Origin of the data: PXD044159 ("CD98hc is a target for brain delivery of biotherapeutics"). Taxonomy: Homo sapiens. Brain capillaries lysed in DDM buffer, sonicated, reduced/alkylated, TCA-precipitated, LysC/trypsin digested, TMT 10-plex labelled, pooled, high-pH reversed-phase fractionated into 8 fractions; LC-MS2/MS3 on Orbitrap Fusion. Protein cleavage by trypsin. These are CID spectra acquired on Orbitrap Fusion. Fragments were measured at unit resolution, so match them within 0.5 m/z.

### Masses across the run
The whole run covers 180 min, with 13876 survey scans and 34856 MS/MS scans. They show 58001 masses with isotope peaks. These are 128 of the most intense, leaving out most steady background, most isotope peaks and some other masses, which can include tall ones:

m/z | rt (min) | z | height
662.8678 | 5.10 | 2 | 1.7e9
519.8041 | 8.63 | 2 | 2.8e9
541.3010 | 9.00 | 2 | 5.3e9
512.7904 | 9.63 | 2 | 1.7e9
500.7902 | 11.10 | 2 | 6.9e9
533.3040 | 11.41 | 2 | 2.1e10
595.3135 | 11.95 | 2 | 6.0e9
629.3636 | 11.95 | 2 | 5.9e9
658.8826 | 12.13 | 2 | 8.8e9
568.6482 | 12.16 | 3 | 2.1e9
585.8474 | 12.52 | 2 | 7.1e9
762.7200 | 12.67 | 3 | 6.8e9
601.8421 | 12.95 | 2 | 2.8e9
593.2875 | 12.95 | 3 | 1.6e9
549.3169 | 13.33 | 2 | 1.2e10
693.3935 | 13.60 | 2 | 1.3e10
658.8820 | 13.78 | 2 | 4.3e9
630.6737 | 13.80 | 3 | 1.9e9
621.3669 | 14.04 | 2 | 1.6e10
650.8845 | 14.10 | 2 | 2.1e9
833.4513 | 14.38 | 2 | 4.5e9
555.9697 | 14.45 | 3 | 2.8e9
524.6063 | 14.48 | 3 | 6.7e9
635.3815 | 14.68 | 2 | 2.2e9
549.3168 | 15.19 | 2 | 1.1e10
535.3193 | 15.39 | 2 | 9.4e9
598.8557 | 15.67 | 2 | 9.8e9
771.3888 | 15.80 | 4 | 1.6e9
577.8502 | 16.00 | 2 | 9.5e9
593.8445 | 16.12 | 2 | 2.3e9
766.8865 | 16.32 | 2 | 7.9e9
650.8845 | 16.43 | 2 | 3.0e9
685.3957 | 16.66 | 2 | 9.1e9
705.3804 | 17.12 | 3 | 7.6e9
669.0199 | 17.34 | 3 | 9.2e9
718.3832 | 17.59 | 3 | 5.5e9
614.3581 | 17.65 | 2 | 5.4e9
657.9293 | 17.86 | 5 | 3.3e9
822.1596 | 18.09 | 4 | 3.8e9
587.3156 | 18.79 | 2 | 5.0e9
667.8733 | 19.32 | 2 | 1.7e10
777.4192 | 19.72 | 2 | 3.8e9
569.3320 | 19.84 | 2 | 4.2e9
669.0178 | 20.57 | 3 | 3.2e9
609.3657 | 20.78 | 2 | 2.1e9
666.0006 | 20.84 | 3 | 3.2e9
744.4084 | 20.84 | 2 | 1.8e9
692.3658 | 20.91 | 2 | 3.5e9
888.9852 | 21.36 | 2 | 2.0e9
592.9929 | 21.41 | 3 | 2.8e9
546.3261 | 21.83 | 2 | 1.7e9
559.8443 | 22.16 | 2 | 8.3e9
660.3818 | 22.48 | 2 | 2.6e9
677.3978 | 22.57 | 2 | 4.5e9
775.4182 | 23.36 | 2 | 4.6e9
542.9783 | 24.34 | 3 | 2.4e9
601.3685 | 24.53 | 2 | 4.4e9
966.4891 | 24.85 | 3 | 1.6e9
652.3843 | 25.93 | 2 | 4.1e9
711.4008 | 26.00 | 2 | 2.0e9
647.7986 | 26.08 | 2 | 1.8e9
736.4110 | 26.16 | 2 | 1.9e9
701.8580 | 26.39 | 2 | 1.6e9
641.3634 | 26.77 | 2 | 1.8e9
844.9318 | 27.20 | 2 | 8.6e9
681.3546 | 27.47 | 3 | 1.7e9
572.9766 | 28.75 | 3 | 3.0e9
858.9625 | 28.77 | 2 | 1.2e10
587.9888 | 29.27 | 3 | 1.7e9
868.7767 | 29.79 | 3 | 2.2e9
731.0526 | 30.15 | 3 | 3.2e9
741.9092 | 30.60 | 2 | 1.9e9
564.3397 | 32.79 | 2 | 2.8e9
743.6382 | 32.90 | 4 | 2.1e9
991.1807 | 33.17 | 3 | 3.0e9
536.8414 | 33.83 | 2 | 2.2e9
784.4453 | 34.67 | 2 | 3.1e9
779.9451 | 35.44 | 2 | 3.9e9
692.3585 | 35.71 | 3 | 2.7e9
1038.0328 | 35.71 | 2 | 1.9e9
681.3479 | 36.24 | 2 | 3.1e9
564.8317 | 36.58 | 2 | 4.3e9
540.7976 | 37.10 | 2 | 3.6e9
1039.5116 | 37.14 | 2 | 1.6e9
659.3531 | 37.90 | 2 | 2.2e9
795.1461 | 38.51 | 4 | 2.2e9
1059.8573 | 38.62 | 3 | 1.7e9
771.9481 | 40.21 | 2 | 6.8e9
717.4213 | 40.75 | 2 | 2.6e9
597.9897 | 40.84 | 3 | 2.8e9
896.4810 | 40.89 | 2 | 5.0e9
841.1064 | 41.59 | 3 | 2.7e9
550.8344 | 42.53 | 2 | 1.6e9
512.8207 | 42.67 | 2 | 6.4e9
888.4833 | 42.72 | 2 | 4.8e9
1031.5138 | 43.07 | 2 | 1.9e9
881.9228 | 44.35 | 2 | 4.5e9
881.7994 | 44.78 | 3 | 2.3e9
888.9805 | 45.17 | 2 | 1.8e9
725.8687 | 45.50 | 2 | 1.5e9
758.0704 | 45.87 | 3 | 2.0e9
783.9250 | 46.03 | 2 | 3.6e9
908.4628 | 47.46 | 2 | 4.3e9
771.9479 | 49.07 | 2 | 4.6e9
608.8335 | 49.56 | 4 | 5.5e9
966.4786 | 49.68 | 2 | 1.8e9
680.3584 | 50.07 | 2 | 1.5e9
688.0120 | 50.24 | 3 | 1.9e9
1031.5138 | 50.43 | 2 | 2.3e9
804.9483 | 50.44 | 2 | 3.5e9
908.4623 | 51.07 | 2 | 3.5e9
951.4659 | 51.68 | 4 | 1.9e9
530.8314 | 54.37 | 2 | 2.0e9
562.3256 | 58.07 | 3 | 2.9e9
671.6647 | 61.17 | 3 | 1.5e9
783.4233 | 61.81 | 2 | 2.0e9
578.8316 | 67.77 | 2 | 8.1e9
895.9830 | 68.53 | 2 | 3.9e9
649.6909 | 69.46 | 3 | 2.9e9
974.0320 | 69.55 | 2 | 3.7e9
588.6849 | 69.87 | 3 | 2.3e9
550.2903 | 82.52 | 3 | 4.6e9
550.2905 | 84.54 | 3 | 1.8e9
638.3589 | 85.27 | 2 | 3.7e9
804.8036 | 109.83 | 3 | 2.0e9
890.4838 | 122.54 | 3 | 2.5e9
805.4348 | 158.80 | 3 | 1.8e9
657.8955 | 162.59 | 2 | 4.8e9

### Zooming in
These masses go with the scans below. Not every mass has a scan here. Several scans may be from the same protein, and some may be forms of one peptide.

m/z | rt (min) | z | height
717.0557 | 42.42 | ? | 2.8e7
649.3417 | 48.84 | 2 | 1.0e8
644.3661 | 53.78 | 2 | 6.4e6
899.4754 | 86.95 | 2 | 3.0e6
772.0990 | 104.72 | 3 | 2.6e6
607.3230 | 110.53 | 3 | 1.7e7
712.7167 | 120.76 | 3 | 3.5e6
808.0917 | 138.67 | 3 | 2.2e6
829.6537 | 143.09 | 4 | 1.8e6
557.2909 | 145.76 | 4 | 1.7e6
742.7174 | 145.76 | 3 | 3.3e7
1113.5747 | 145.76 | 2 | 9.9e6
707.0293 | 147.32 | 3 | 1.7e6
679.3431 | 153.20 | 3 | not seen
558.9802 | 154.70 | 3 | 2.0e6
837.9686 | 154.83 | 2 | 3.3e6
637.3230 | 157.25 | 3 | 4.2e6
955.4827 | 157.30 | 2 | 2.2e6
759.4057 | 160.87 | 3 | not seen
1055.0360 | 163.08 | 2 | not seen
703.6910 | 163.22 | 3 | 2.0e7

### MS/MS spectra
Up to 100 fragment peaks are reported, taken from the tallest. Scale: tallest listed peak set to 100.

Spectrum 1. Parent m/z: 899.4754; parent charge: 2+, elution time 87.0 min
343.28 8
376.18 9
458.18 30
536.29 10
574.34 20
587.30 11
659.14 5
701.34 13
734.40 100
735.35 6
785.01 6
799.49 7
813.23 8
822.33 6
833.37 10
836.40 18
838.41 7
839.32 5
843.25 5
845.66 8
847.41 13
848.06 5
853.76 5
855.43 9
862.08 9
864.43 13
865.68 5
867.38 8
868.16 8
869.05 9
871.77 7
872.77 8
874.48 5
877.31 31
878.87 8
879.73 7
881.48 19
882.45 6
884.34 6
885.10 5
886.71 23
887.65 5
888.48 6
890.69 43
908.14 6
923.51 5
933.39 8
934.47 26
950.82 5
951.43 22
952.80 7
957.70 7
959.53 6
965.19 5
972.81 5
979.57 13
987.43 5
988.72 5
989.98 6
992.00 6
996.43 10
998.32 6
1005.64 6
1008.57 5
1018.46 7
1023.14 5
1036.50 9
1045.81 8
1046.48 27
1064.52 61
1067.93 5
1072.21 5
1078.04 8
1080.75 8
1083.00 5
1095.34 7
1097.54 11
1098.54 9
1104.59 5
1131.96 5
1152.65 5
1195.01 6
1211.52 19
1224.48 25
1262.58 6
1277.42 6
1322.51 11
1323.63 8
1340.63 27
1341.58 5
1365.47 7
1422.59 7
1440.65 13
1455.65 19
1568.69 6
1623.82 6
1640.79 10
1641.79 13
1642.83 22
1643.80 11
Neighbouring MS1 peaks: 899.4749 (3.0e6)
Marked peaks: 343.28 -> b(1), 376.18 -> y(1), 458.18 -> b(2), 536.29 -> y(2), 587.30 -> b(3), 701.34 -> b(4), 734.40 -> y(4), 735.35 -> y(4) M+1, 836.40 -> a(5), 847.41 -> y(5), 864.43 -> b(5), 890.69 -> p-H2O++, 933.39 -> b(6)-H2O, 934.47 -> y(6), 951.43 -> b(6), 1036.50 -> a(7), 1046.48 -> b(7)-H2O, 1064.52 -> b(7), 1097.54 -> y(7), 1098.54 -> y(7) M+1, 1211.52 -> y(8), 1262.58 -> b(9), 1340.63 -> y(9), 1341.58 -> y(9) M+1, 1422.59 -> b(10), 1455.65 -> y(10)
Top hit: [TMT6plex]-IDENYSLPTC[Carbamidomethyl]K[TMT6plex]
Confidence: 99%
From: SEC23-interacting protein (SEC23IP, Q9Y6Y8)

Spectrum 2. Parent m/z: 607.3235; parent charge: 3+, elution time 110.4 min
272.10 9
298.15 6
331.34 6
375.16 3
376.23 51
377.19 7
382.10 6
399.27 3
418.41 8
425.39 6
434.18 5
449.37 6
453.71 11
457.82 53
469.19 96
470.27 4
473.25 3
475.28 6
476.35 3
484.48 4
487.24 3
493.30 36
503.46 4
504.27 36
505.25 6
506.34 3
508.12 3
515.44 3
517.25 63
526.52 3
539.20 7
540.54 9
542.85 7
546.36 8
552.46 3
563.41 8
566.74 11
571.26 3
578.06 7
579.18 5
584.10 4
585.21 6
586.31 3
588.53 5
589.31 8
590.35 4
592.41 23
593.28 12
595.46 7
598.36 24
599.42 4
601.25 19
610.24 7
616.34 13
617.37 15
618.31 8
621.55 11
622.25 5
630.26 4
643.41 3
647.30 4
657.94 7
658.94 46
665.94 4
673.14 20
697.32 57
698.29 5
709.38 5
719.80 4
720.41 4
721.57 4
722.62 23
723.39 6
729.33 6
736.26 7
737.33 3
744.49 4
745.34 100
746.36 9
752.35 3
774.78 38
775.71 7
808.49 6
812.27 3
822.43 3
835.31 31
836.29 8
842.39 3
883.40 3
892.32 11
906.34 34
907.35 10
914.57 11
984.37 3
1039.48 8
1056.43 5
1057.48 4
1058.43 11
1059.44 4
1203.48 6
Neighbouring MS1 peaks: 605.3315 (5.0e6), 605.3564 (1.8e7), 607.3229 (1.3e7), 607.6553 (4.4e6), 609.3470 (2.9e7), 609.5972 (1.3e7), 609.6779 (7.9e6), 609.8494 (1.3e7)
Marked peaks: 376.23 -> y(1), 377.19 -> y(1) M+1, 382.10 -> b(3), 418.41 -> b(7)++, 453.71 -> b(8)++, 457.82 -> y(6)++, 487.24 -> y(2)-NH3, 493.30 -> y(7)++, 504.27 -> y(2), 505.25 -> y(2) M+1, 542.85 -> y(8)++, 566.74 -> b(10)++, 601.25 -> p-H2O+++, 617.37 -> y(3), 658.94 -> b(12)++, 722.62 -> b(13)++, 736.26 -> b(6), 737.33 -> b(6) M+1, 835.31 -> b(7), 836.29 -> b(7) M+1, 906.34 -> b(8), 907.35 -> b(8) M+1, 914.57 -> y(6), 1203.48 -> b(11)
Top hit: M[Oxidation]YAPAWVAPEALQK[TMT6plex]
Confidence: 95%
From: Scaffold protein ILK (ILK, Q13418)

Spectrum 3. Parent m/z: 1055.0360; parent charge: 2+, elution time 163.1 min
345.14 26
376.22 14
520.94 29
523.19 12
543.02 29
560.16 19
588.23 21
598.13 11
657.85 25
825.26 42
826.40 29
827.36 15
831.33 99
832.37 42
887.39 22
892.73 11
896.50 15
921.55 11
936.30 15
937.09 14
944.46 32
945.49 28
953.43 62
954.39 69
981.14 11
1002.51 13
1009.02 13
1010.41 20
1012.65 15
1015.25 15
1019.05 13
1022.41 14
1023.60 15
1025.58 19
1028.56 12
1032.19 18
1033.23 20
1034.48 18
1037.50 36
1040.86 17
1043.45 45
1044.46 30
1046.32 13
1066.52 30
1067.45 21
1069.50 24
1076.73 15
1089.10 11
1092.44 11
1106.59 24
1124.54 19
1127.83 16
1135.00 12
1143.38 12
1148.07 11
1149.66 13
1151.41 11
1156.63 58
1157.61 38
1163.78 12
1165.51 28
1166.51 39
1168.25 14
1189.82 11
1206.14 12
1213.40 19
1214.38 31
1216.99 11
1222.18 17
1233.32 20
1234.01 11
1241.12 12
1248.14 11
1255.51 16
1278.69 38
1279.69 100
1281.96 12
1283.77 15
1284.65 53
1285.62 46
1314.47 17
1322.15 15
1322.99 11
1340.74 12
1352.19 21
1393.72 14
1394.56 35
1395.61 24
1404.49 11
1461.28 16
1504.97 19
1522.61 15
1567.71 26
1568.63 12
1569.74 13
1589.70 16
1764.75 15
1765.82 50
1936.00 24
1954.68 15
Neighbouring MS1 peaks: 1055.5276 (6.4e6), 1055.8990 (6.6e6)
Marked peaks: 345.14 -> b(1), 588.23 -> b(3), 825.26 -> y(6), 831.33 -> b(5), 832.37 -> b(5) M+1, 896.50 -> y(7), 944.46 -> b(6), 953.43 -> y(8), 1025.58 -> b(7)-H2O, 1043.45 -> b(7), 1044.46 -> b(7) M+1, 1066.52 -> y(9), 1067.45 -> y(9) M+1, 1156.63 -> b(8), 1157.61 -> b(8) M+1, 1165.51 -> y(10), 1278.69 -> y(11), 1284.65 -> b(10), 1285.62 -> b(10) M+1, 1393.72 -> y(12), 1764.75 -> y(15)
Top hit: [TMT6plex]-DGWQDIVIGAPQYFDR
Confidence: 99%
From: Integrin alpha-6 (ITGA6, P23229)

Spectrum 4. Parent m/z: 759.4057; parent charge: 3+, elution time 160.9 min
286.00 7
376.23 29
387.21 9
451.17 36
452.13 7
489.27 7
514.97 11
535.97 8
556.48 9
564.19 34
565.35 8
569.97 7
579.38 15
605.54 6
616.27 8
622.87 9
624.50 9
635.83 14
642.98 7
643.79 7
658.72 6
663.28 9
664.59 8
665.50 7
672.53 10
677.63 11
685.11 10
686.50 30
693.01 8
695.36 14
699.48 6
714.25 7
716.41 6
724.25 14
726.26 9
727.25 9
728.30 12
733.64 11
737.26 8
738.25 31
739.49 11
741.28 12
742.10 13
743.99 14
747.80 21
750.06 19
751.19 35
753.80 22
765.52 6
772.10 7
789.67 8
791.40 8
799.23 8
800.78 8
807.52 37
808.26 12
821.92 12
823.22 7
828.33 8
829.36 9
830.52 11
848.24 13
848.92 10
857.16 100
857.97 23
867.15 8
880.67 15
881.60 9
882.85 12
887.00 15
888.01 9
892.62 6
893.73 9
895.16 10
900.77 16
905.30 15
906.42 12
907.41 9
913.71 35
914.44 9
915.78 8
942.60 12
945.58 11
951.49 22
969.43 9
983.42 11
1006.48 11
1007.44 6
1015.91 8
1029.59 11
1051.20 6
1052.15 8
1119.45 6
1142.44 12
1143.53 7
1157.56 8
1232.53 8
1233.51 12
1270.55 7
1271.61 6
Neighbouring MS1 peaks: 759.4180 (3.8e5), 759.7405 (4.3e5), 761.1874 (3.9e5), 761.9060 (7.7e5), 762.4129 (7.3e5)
Marked peaks: 451.17 -> y(3), 452.13 -> y(3) M+1, 564.19 -> y(4), 565.35 -> y(4) M+1, 579.38 -> b(9)++, 635.83 -> b(10)++, 663.28 -> y(5), 686.50 -> b(11)++, 727.25 -> b(5), 791.40 -> y(6), 807.52 -> b(13)++, 828.33 -> b(6), 857.16 -> b(14)++, 882.85 -> y(15)++, 905.30 -> y(7), 913.71 -> b(15)++, 1006.48 -> y(8), 1007.44 -> y(8) M+1, 1119.45 -> y(9), 1157.56 -> b(9), 1270.55 -> b(10), 1271.61 -> b(10) M+1
Top hit: [TMT6plex]-VSPTLTAEELTNQVLEM[Oxidation]R
Confidence: 99%
From: Arf-GAP with Rho-GAP domain, ANK repeat and PH domain-containing protein 3 (ARAP3, Q8WWN8)

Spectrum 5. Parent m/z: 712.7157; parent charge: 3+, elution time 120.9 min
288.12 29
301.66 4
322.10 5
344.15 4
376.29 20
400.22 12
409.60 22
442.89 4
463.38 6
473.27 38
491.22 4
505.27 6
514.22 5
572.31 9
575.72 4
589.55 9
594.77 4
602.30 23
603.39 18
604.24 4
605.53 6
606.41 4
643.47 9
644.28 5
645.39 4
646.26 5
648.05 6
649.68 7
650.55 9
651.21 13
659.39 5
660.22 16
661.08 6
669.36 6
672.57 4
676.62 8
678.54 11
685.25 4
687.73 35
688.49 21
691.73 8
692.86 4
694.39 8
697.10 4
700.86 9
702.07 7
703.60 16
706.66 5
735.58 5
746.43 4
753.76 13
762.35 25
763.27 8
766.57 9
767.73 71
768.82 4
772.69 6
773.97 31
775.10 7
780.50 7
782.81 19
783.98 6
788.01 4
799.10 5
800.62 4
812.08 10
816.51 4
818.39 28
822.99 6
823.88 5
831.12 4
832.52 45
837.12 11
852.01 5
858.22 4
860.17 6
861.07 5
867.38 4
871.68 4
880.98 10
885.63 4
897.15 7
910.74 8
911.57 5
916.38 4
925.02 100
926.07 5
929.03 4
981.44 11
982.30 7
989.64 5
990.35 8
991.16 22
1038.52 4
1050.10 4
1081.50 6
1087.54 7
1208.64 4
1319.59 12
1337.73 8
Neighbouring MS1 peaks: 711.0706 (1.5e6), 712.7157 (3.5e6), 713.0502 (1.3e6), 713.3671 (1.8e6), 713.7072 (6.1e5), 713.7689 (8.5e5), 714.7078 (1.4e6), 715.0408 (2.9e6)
Marked peaks: 288.12 -> y(2), 344.15 -> b(1), 400.22 -> y(6)++ or y(3)-NH3, 473.27 -> b(2)-H2O, 491.22 -> b(2), 514.22 -> y(4), 572.31 -> b(3)-H2O, 660.22 -> b(10)-H2O++, 687.73 -> y(11)++, 762.35 -> b(5), 763.27 -> b(5) M+1, 773.97 -> y(13)++, 812.08 -> b(12)++, 925.02 -> b(14)++, 981.44 -> b(15)++, 1038.52 -> b(7), 1208.64 -> b(9), 1319.59 -> b(10)-H2O, 1337.73 -> b(10)
Top hit: [TMT6plex]-NFVGDYLGLEERPELR
Confidence: 99%
From: Unconventional myosin-If (MYO1F, O00160)

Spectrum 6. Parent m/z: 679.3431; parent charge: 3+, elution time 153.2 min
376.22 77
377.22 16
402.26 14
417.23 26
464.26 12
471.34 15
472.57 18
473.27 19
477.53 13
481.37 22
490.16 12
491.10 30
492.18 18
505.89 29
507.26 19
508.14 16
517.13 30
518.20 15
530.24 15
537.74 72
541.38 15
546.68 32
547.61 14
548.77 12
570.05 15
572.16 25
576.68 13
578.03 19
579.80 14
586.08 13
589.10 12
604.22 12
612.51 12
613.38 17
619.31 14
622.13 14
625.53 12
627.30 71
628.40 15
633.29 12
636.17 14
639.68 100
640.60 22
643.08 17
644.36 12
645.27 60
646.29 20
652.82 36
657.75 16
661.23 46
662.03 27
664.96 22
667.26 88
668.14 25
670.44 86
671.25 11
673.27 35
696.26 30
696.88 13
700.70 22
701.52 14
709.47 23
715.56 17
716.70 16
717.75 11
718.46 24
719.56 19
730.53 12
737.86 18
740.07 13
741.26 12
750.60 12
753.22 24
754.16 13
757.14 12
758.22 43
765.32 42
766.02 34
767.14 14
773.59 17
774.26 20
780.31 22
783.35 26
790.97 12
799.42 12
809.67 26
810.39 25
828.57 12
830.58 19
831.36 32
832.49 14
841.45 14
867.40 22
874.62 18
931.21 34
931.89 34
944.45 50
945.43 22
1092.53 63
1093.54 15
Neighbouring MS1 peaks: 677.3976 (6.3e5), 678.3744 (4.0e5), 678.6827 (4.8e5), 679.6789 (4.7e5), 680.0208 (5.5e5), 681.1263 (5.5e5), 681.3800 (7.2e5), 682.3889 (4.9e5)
Marked peaks: 402.26 -> y(3), 517.13 -> y(4), 537.74 -> b(7)-H2O++, 546.68 -> b(7)++, 579.80 -> y(9)++, 639.68 -> b(8)++, 644.36 -> y(10)++, 645.27 -> y(5), 646.29 -> y(5) M+1, 673.27 -> p-H2O+++, 696.26 -> b(9)++, 758.22 -> y(6), 931.89 -> b(13)++, 944.45 -> y(7), 945.43 -> y(7) M+1, 1092.53 -> b(7), 1093.54 -> b(7) M+1
Top hit: [TMT6plex]-VC[Carbamidomethyl]MEETLWLQDNIR
Confidence: 99%
From: Integrin alpha-6 (ITGA6, P23229)

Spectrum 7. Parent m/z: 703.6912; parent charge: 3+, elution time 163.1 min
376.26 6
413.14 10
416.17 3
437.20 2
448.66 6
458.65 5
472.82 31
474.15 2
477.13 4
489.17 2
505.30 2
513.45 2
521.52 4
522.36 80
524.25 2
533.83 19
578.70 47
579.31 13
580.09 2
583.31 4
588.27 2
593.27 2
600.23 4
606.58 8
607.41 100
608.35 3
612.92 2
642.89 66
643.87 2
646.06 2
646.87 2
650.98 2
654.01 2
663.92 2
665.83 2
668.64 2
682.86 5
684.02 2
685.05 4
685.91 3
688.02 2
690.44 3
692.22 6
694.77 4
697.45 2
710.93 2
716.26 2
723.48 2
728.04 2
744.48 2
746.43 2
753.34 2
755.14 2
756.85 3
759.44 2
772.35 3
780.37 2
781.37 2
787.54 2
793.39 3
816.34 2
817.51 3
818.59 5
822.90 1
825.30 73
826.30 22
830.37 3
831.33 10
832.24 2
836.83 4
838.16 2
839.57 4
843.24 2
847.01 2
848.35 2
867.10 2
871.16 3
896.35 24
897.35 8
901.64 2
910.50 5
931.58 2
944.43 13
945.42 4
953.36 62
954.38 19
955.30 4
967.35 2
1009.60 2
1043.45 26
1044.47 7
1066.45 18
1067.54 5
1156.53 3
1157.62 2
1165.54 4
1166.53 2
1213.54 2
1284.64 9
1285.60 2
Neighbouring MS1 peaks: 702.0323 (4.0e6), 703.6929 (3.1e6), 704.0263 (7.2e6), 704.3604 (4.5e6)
Same neutral mass as scan 3, at another charge and at about the same time. The peaks in common include scan 3's b(7), b(8), b(10), y(6), y(7), y(8), y(9) and y(10).
Marked peaks: 413.14 -> y(6)++, 448.66 -> y(7)++, 472.82 -> b(6)++, 477.13 -> y(8)++, 522.36 -> b(7)++, 533.83 -> y(9)++, 578.70 -> b(8)++, 600.23 -> y(4), 607.41 -> b(9)++, 642.89 -> b(10)++, 697.45 -> y(12)++, 825.30 -> y(6), 826.30 -> y(6) M+1, 831.33 -> b(5), 832.24 -> b(5) M+1, 836.83 -> b(13)++, 896.35 -> y(7), 897.35 -> y(7) M+1, 910.50 -> b(14)++, 944.43 -> b(6), 945.42 -> b(6) M+1, 953.36 -> y(8), 954.38 -> y(8) M+1, 1043.45 -> b(7), 1044.47 -> b(7) M+1, 1066.45 -> y(9), 1067.54 -> y(9) M+1, 1156.53 -> b(8), 1157.62 -> b(8) M+1, 1165.54 -> y(10), 1166.53 -> y(10) M+1, 1284.64 -> b(10), 1285.60 -> b(10) M+1
Top hit: [TMT6plex]-DGWQDIVIGAPQYFDR
Confidence: 99%
From: Integrin alpha-6 (ITGA6, P23229)

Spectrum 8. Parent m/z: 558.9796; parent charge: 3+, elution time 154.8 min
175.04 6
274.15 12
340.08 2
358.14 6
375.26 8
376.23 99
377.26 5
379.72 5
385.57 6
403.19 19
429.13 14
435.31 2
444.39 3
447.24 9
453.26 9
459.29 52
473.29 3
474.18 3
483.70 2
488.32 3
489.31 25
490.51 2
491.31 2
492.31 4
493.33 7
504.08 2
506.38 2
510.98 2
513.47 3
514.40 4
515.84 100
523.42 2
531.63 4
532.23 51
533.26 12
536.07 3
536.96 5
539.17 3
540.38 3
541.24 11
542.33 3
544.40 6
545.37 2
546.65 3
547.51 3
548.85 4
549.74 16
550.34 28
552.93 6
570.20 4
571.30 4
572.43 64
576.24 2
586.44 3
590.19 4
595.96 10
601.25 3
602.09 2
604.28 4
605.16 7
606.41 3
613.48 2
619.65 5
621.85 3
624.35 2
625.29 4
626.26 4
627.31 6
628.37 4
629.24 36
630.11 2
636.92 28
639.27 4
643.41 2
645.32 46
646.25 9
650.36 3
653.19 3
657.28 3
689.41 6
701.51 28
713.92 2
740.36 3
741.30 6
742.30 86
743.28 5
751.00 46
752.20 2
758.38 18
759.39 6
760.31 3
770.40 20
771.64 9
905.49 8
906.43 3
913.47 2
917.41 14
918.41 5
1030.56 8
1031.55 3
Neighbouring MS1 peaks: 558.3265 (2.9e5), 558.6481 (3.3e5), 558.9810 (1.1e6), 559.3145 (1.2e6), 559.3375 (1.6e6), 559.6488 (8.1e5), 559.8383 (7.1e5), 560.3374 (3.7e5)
Marked peaks: 175.04 -> y(1), 274.15 -> y(2), 379.72 -> y(6)++, 403.19 -> y(3), 453.26 -> y(7)++, 459.29 -> b(6)++, 515.84 -> b(7)++, 532.23 -> y(4), 533.26 -> y(4) M+1, 570.20 -> b(3), 572.43 -> b(8)++, 627.31 -> y(5)-H2O, 636.92 -> b(9)++, 639.27 -> b(4)-H2O, 645.32 -> y(5), 646.25 -> y(5) M+1, 657.28 -> b(4), 701.51 -> b(10)++, 751.00 -> b(11)++, 758.38 -> y(6), 759.39 -> y(6) M+1, 770.40 -> b(5), 905.49 -> y(7), 906.43 -> y(7) M+1, 917.41 -> b(6), 918.41 -> b(6) M+1, 1030.56 -> b(7), 1031.55 -> b(7) M+1
Top hit: [TMT6plex]-NPESLFLLEEVR
Confidence: 99%
From: Unconventional myosin-If (MYO1F, O00160)

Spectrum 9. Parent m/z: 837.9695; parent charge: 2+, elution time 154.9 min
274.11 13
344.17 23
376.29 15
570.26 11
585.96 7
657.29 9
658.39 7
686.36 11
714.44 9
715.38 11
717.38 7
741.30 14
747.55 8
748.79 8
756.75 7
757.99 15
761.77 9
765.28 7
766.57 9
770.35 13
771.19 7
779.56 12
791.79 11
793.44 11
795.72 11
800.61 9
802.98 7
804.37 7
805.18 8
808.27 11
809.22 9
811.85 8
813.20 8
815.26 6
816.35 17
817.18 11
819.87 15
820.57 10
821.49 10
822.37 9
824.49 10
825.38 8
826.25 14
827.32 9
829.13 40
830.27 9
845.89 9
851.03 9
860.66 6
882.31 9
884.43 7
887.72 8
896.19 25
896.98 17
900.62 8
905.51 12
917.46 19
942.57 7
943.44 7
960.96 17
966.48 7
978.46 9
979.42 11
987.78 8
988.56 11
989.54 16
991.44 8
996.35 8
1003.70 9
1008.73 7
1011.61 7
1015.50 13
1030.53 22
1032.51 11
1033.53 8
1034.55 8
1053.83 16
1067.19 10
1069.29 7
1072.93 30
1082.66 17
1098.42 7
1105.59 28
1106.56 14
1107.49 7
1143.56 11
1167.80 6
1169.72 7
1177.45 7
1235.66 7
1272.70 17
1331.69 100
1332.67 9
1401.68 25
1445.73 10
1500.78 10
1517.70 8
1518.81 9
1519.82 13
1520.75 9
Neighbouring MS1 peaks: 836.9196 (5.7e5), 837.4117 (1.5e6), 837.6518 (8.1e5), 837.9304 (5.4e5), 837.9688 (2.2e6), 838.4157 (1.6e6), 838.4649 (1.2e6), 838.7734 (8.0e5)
Same neutral mass as scan 8, at another charge and at about the same time. Recurring here: scan 8's b(3), b(4), b(5), b(6), b(7), y(2) and y(7).
Marked peaks: 274.11 -> y(2), 344.17 -> b(1), 570.26 -> b(3), 657.29 -> b(4), 770.35 -> b(5), 771.19 -> b(5) M+1, 829.13 -> p-H2O++, 905.51 -> y(7), 917.46 -> b(6), 1030.53 -> b(7), 1105.59 -> y(9), 1106.56 -> y(9) M+1, 1143.56 -> b(8), 1272.70 -> b(9), 1331.69 -> y(11), 1332.67 -> y(11) M+1, 1401.68 -> b(10), 1500.78 -> b(11)
Top hit: [TMT6plex]-NPESLFLLEEVR
Confidence: 99%
From: Unconventional myosin-If (MYO1F, O00160)

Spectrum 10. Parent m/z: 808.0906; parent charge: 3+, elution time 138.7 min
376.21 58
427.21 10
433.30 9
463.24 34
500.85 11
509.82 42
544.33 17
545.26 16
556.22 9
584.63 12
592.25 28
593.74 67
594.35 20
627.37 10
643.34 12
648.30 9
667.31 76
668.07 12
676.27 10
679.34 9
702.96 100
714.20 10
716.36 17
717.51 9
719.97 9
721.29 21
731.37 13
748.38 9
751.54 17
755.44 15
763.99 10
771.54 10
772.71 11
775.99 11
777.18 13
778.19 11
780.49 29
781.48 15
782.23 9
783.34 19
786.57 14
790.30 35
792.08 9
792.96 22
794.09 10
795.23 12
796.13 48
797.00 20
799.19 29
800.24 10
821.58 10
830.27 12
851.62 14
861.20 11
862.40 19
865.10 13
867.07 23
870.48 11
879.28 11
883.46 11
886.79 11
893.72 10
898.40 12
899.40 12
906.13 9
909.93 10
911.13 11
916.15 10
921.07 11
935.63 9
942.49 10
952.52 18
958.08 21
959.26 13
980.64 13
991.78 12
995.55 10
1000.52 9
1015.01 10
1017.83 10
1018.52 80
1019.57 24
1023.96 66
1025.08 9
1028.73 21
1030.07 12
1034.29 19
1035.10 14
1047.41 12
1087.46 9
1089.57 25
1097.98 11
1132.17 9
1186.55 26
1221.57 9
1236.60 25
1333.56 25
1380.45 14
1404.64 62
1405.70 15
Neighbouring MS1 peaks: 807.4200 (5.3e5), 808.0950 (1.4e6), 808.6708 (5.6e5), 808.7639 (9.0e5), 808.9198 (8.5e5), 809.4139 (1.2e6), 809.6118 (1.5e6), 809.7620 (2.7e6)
Marked peaks: 376.21 -> y(1), 463.24 -> y(2), 509.82 -> y(7)++, 592.25 -> y(3), 593.74 -> b(9)++, 648.30 -> a(4), 667.31 -> b(10)++, 676.27 -> b(4), 702.96 -> b(11)++, 721.29 -> y(4), 751.54 -> b(12)++, 851.62 -> b(14)++, 862.40 -> b(6), 916.15 -> b(15)++, 980.64 -> b(16)++, 1000.52 -> y(7)-H2O, 1018.52 -> y(7), 1019.57 -> y(7) M+1, 1023.96 -> b(17)++, 1087.46 -> b(8), 1089.57 -> y(8), 1186.55 -> b(9), 1236.60 -> y(9), 1333.56 -> b(10), 1404.64 -> b(11), 1405.70 -> b(11) M+1
Top hit: [TMT6plex]-TVMDEGPQVFAPLSEESK[TMT6plex]
Confidence: 99%
From: Centromere/kinetochore protein zw10 homolog (ZW10, O43264)

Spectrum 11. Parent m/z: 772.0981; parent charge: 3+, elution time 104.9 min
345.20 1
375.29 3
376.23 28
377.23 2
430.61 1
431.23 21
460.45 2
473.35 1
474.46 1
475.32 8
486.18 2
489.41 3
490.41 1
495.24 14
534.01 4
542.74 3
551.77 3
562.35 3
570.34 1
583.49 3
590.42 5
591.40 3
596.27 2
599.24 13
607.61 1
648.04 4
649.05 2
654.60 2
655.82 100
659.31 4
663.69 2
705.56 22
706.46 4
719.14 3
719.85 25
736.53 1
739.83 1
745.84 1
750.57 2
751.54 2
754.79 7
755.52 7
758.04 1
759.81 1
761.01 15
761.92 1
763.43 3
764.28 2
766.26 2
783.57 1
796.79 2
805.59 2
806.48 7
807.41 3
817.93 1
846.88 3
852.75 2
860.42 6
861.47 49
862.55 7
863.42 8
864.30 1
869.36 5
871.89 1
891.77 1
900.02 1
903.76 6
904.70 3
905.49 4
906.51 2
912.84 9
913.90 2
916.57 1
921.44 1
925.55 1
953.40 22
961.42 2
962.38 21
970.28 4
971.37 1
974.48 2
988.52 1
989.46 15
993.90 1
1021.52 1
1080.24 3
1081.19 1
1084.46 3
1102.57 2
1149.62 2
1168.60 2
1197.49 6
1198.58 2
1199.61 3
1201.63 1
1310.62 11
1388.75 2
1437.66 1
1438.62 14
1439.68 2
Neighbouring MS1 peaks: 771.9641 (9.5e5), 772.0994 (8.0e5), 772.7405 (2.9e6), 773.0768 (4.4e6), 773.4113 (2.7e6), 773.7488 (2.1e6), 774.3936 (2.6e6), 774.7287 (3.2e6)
Marked peaks: 376.23 -> y(1), 377.23 -> y(1) M+1, 489.41 -> y(2), 490.41 -> y(2) M+1, 534.01 -> b(7)++, 583.49 -> b(8)++, 590.42 -> y(3), 596.27 -> b(3), 648.04 -> b(9)++, 705.56 -> y(4) or b(10)++, 805.59 -> b(12)++, 806.48 -> y(5), 807.41 -> y(5) M+1, 863.42 -> b(13)++, 905.49 -> y(6), 906.51 -> y(6) M+1, 970.28 -> b(15)++
Top hit: [TMT6plex]-LRPGEHFVEDVTDTLK[TMT6plex]
Confidence: 99%
From: Arf-GAP with Rho-GAP domain, ANK repeat and PH domain-containing protein 3 (ARAP3, Q8WWN8)

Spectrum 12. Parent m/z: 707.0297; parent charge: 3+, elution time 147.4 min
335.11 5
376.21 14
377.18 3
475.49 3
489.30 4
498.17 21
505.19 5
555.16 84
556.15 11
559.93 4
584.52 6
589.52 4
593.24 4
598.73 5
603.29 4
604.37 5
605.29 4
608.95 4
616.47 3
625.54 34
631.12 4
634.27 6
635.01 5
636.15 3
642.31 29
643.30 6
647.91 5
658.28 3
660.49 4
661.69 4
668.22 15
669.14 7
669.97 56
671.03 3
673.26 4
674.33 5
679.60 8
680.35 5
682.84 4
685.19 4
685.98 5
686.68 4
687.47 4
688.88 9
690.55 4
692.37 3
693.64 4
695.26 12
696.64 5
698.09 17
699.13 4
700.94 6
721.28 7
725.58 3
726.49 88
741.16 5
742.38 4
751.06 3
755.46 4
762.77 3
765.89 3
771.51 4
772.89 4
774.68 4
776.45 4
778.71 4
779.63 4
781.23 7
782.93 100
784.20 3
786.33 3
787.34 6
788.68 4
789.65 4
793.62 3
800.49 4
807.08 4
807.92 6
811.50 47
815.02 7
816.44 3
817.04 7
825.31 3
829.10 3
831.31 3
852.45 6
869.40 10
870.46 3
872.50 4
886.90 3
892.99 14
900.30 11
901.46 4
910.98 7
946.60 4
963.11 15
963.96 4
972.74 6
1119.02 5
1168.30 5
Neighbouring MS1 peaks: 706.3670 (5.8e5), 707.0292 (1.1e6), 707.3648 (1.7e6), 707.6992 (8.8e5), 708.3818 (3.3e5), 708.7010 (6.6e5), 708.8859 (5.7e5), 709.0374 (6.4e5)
Marked peaks: 335.11 -> y(2), 498.17 -> y(3), 555.16 -> y(4), 556.15 -> y(4) M+1, 593.24 -> b(3), 625.54 -> y(11)++ or b(9)-H2O++, 668.22 -> y(5), 669.14 -> y(5) M+1, 669.97 -> b(10)++, 726.49 -> b(11)++, 782.93 -> b(12)++, 811.50 -> b(13)++, 852.45 -> y(7), 869.40 -> b(5), 870.46 -> b(5) M+1, 892.99 -> b(14)++
Top hit: [TMT6plex]-YEAIYPETAAILGYC[Carbamidomethyl]R
Confidence: 99%
From: DNA repair protein complementing XP-C cells (XPC, Q01831)

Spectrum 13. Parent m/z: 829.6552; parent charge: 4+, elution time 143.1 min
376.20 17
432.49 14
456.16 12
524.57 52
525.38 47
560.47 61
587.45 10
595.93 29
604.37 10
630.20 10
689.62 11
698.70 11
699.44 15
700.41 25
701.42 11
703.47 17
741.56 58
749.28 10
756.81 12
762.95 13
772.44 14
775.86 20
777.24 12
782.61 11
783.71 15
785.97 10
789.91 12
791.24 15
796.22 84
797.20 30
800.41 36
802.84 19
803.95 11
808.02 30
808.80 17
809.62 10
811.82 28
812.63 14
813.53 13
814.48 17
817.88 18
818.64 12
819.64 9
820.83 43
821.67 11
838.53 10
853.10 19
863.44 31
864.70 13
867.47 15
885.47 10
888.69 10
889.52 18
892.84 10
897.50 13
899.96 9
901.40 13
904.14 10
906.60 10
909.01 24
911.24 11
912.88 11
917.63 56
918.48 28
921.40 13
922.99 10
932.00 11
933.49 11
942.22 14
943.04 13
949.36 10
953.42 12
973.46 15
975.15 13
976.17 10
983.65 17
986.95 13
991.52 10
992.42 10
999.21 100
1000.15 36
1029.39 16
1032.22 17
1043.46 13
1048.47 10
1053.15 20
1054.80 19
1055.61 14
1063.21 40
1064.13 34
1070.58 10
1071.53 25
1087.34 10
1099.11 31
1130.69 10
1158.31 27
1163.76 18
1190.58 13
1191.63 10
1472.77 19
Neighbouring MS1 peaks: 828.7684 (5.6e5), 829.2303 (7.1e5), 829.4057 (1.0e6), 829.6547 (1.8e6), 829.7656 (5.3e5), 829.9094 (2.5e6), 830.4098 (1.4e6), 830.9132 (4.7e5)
Marked peaks: 560.47 -> b(8)++, 587.45 -> b(3), 700.41 -> b(4), 701.42 -> b(4) M+1, 741.56 -> b(11)++, 796.22 -> y(13)++, 853.10 -> y(14)++, 863.44 -> b(5), 917.63 -> y(15)++, 983.65 -> y(8), 991.52 -> b(6), 999.21 -> y(16)++, 1048.47 -> b(7), 1063.21 -> y(17)++, 1190.58 -> b(9), 1191.63 -> b(9) M+1
Top hit: [TMT6plex]-EIDLYQGAAQYENPPHIYALTDNMYR via the M+1 peak
Confidence: 40%
Alternatives: [TMT6plex]-EIDLYQGAAQYENPPHIYALTDN[Deamidated]MYR (prob. 30%); [TMT6plex]-EIDLYQGAAQYENPPHIYALTDNMYR[Deamidated] (prob. 5%); none of these (prob. 25%)
From: Unconventional myosin-If (MYO1F, O00160), if the peptide is right

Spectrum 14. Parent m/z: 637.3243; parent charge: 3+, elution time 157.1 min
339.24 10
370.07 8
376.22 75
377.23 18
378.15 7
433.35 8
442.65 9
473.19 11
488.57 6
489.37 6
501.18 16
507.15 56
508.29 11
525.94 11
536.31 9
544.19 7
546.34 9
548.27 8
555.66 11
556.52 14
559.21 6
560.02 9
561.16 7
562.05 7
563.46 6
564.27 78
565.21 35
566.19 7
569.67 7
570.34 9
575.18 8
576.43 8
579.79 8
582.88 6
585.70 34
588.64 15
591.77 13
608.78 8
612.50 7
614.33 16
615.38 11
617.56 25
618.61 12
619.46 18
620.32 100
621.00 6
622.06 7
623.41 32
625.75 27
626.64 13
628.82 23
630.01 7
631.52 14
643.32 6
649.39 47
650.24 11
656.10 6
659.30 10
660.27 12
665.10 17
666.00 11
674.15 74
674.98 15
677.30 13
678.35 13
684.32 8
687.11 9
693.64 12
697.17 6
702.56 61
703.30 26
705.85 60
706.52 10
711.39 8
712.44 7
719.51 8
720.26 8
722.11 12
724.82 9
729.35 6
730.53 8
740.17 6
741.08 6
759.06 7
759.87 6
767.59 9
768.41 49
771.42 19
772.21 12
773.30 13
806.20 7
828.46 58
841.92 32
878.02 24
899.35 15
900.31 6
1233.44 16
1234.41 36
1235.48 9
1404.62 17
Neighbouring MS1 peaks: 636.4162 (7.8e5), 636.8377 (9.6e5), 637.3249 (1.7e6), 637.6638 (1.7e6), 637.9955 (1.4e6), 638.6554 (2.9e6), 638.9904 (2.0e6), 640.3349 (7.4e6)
Marked peaks: 339.24 -> y(4)++, 376.22 -> y(1), 377.23 -> y(1) M+1, 473.19 -> b(4), 507.15 -> y(2), 508.29 -> y(2) M+1, 544.19 -> b(5), 546.34 -> y(3)-H2O, 564.27 -> y(3), 565.21 -> y(3) M+1, 569.67 -> y(8)++, 617.56 -> b(11)++ or y(9)-H2O++, 631.52 -> p-H2O+++, 659.30 -> b(6), 660.27 -> y(4)-NH3, 674.15 -> b(12)++, 677.30 -> y(4), 684.32 -> y(10)++, 702.56 -> b(13)++, 719.51 -> y(11)++, 841.92 -> y(13)++, 1233.44 -> b(11)
Top hit: EVPFADLSNMEIGMK[TMT6plex]
Confidence: 99%
From: Scaffold protein ILK (ILK, Q13418)

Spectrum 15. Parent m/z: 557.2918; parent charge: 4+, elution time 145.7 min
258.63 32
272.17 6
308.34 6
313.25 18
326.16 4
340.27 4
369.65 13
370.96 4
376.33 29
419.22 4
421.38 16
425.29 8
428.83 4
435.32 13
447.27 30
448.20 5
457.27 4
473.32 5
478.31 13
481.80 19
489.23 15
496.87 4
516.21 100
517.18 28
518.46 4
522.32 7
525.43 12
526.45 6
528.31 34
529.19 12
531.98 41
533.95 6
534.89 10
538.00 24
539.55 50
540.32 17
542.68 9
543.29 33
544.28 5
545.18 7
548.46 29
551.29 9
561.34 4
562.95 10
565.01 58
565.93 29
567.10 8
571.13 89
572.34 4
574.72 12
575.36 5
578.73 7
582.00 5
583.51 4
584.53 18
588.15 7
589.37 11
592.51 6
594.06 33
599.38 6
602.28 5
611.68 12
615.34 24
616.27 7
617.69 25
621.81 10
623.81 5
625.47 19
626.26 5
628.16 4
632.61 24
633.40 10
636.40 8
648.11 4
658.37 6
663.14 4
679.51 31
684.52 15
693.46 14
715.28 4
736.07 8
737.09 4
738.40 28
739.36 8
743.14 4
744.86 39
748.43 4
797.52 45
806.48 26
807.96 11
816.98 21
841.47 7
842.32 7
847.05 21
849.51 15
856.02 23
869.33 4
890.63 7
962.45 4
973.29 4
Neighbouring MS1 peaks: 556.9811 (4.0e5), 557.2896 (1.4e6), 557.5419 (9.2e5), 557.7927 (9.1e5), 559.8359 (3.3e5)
Marked peaks: 258.63 -> y(4)++, 272.17 -> y(2), 419.22 -> y(3), 421.38 -> y(7)++, 478.31 -> y(8)++, 516.21 -> y(4), 517.18 -> y(4) M+1, 528.31 -> b(3), 529.19 -> b(3) M+1, 542.68 -> y(9)++, 571.13 -> y(10)++, 615.34 -> y(5), 616.27 -> y(5) M+1, 621.81 -> y(11)++, 625.47 -> b(4), 636.40 -> b(10)++, 679.51 -> y(12)++, 684.52 -> b(11)-H2O++, 693.46 -> b(11)++, 738.40 -> b(5), 739.36 -> b(5) M+1, 744.86 -> y(13)++, 797.52 -> b(13)-H2O++, 806.48 -> b(13)++, 847.05 -> b(14)-H2O++, 856.02 -> b(14)++
Top hit: [TMT6plex]-ANIPIMDTGENPEVPFPR
Confidence: 99%
From: V-type proton ATPase 116 kDa subunit a 1 (ATP6V0A1, Q93050)

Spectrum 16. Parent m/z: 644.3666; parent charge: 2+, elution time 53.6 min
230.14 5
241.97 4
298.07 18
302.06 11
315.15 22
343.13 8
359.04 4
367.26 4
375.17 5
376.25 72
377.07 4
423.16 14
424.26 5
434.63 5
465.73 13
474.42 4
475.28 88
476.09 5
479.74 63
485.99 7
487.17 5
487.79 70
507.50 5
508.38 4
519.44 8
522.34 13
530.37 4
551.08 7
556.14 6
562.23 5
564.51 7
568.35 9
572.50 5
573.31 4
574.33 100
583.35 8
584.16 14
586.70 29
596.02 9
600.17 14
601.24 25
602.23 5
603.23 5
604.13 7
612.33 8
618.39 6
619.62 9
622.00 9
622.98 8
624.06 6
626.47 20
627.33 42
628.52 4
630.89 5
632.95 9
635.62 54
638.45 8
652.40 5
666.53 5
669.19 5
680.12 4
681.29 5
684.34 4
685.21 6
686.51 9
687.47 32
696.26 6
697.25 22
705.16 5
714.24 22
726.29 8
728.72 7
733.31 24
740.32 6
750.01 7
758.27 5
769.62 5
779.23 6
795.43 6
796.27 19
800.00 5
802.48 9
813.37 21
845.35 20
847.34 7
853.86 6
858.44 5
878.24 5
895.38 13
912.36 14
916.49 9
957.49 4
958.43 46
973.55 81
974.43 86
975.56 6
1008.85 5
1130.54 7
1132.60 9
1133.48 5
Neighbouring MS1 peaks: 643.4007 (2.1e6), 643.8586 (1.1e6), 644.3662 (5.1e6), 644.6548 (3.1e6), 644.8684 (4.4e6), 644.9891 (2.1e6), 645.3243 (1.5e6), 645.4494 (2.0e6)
Marked peaks: 298.07 -> b(2)-NH3, 315.15 -> b(2), 376.25 -> y(1), 377.07 -> y(1) M+1, 475.28 -> y(2), 476.09 -> y(2) M+1, 487.79 -> y(7)++, 574.33 -> y(3), 584.16 -> b(5)-NH3, 601.24 -> b(5), 602.23 -> b(5) M+1, 635.62 -> p-H2O++, 687.47 -> y(4), 696.26 -> b(6)-H2O, 697.25 -> b(6)-NH3, 714.24 -> b(6), 795.43 -> b(7)-H2O, 796.27 -> b(7)-NH3, 802.48 -> y(5), 813.37 -> b(7), 895.38 -> b(8)-NH3, 912.36 -> b(8), 916.49 -> y(6), 973.55 -> y(7)
Top hit: WQGNDIVVK[TMT6plex]
Confidence: 99%
From: Scaffold protein ILK (ILK, Q13418)

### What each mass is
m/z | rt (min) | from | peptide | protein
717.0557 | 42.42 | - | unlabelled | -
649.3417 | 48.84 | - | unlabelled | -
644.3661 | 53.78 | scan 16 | WQGNDIVVK[TMT6plex] | ILK
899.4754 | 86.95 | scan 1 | [TMT6plex]-IDENYSLPTC[Carbamidomethyl]K[TMT6plex] | SEC23IP
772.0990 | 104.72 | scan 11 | [TMT6plex]-LRPGEHFVEDVTDTLK[TMT6plex] | ARAP3
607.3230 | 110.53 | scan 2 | M[Oxidation]YAPAWVAPEALQK[TMT6plex] | ILK
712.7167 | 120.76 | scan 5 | [TMT6plex]-NFVGDYLGLEERPELR | MYO1F
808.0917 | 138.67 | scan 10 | [TMT6plex]-TVMDEGPQVFAPLSEESK[TMT6plex] | ZW10
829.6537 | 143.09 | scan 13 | [TMT6plex]-EIDLYQGAAQYENPPHIYALTDNMYR via the M+1 peak (only a guess) | MYO1F, if the peptide is right
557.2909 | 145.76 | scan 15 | [TMT6plex]-ANIPIMDTGENPEVPFPR | ATP6V0A1
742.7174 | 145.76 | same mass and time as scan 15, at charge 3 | [TMT6plex]-ANIPIMDTGENPEVPFPR | ATP6V0A1
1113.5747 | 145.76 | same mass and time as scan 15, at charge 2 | [TMT6plex]-ANIPIMDTGENPEVPFPR | ATP6V0A1
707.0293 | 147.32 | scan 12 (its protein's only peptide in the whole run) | [TMT6plex]-YEAIYPETAAILGYC[Carbamidomethyl]R | XPC (rests on one peptide)
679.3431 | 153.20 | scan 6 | [TMT6plex]-VC[Carbamidomethyl]MEETLWLQDNIR | ITGA6
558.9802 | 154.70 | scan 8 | [TMT6plex]-NPESLFLLEEVR | MYO1F
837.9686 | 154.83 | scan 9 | [TMT6plex]-NPESLFLLEEVR | MYO1F
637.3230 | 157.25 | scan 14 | EVPFADLSNMEIGMK[TMT6plex] | ILK
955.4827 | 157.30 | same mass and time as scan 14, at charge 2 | EVPFADLSNMEIGMK[TMT6plex] | ILK
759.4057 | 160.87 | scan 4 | [TMT6plex]-VSPTLTAEELTNQVLEM[Oxidation]R | ARAP3
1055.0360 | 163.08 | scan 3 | [TMT6plex]-DGWQDIVIGAPQYFDR | ITGA6
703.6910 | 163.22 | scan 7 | [TMT6plex]-DGWQDIVIGAPQYFDR | ITGA6

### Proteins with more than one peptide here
- Scans 2, 14 and 16: 3 peptides of Scaffold protein ILK (ILK, Q13418). These scans cover residues 212-220, 350-363 and 389-403 of its 452 residues.
- Scans 3, 6 and 7: 2 peptides of Integrin alpha-6 (ITGA6, P23229). These scans cover residues 367-382 and 600-613 of its 1130 residues.
- Scans 4 and 11: 2 peptides of Arf-GAP with Rho-GAP domain, ANK repeat and PH domain-containing protein 3 (ARAP3, Q8WWN8). These scans cover residues 966-981 and 1138-1155 of its 1544 residues.
- Scans 5, 8 and 9: 2 peptides of Unconventional myosin-If (MYO1F, O00160). These scans cover residues 678-689 and 738-753 of its 1098 residues. Scan 13 may belong here too.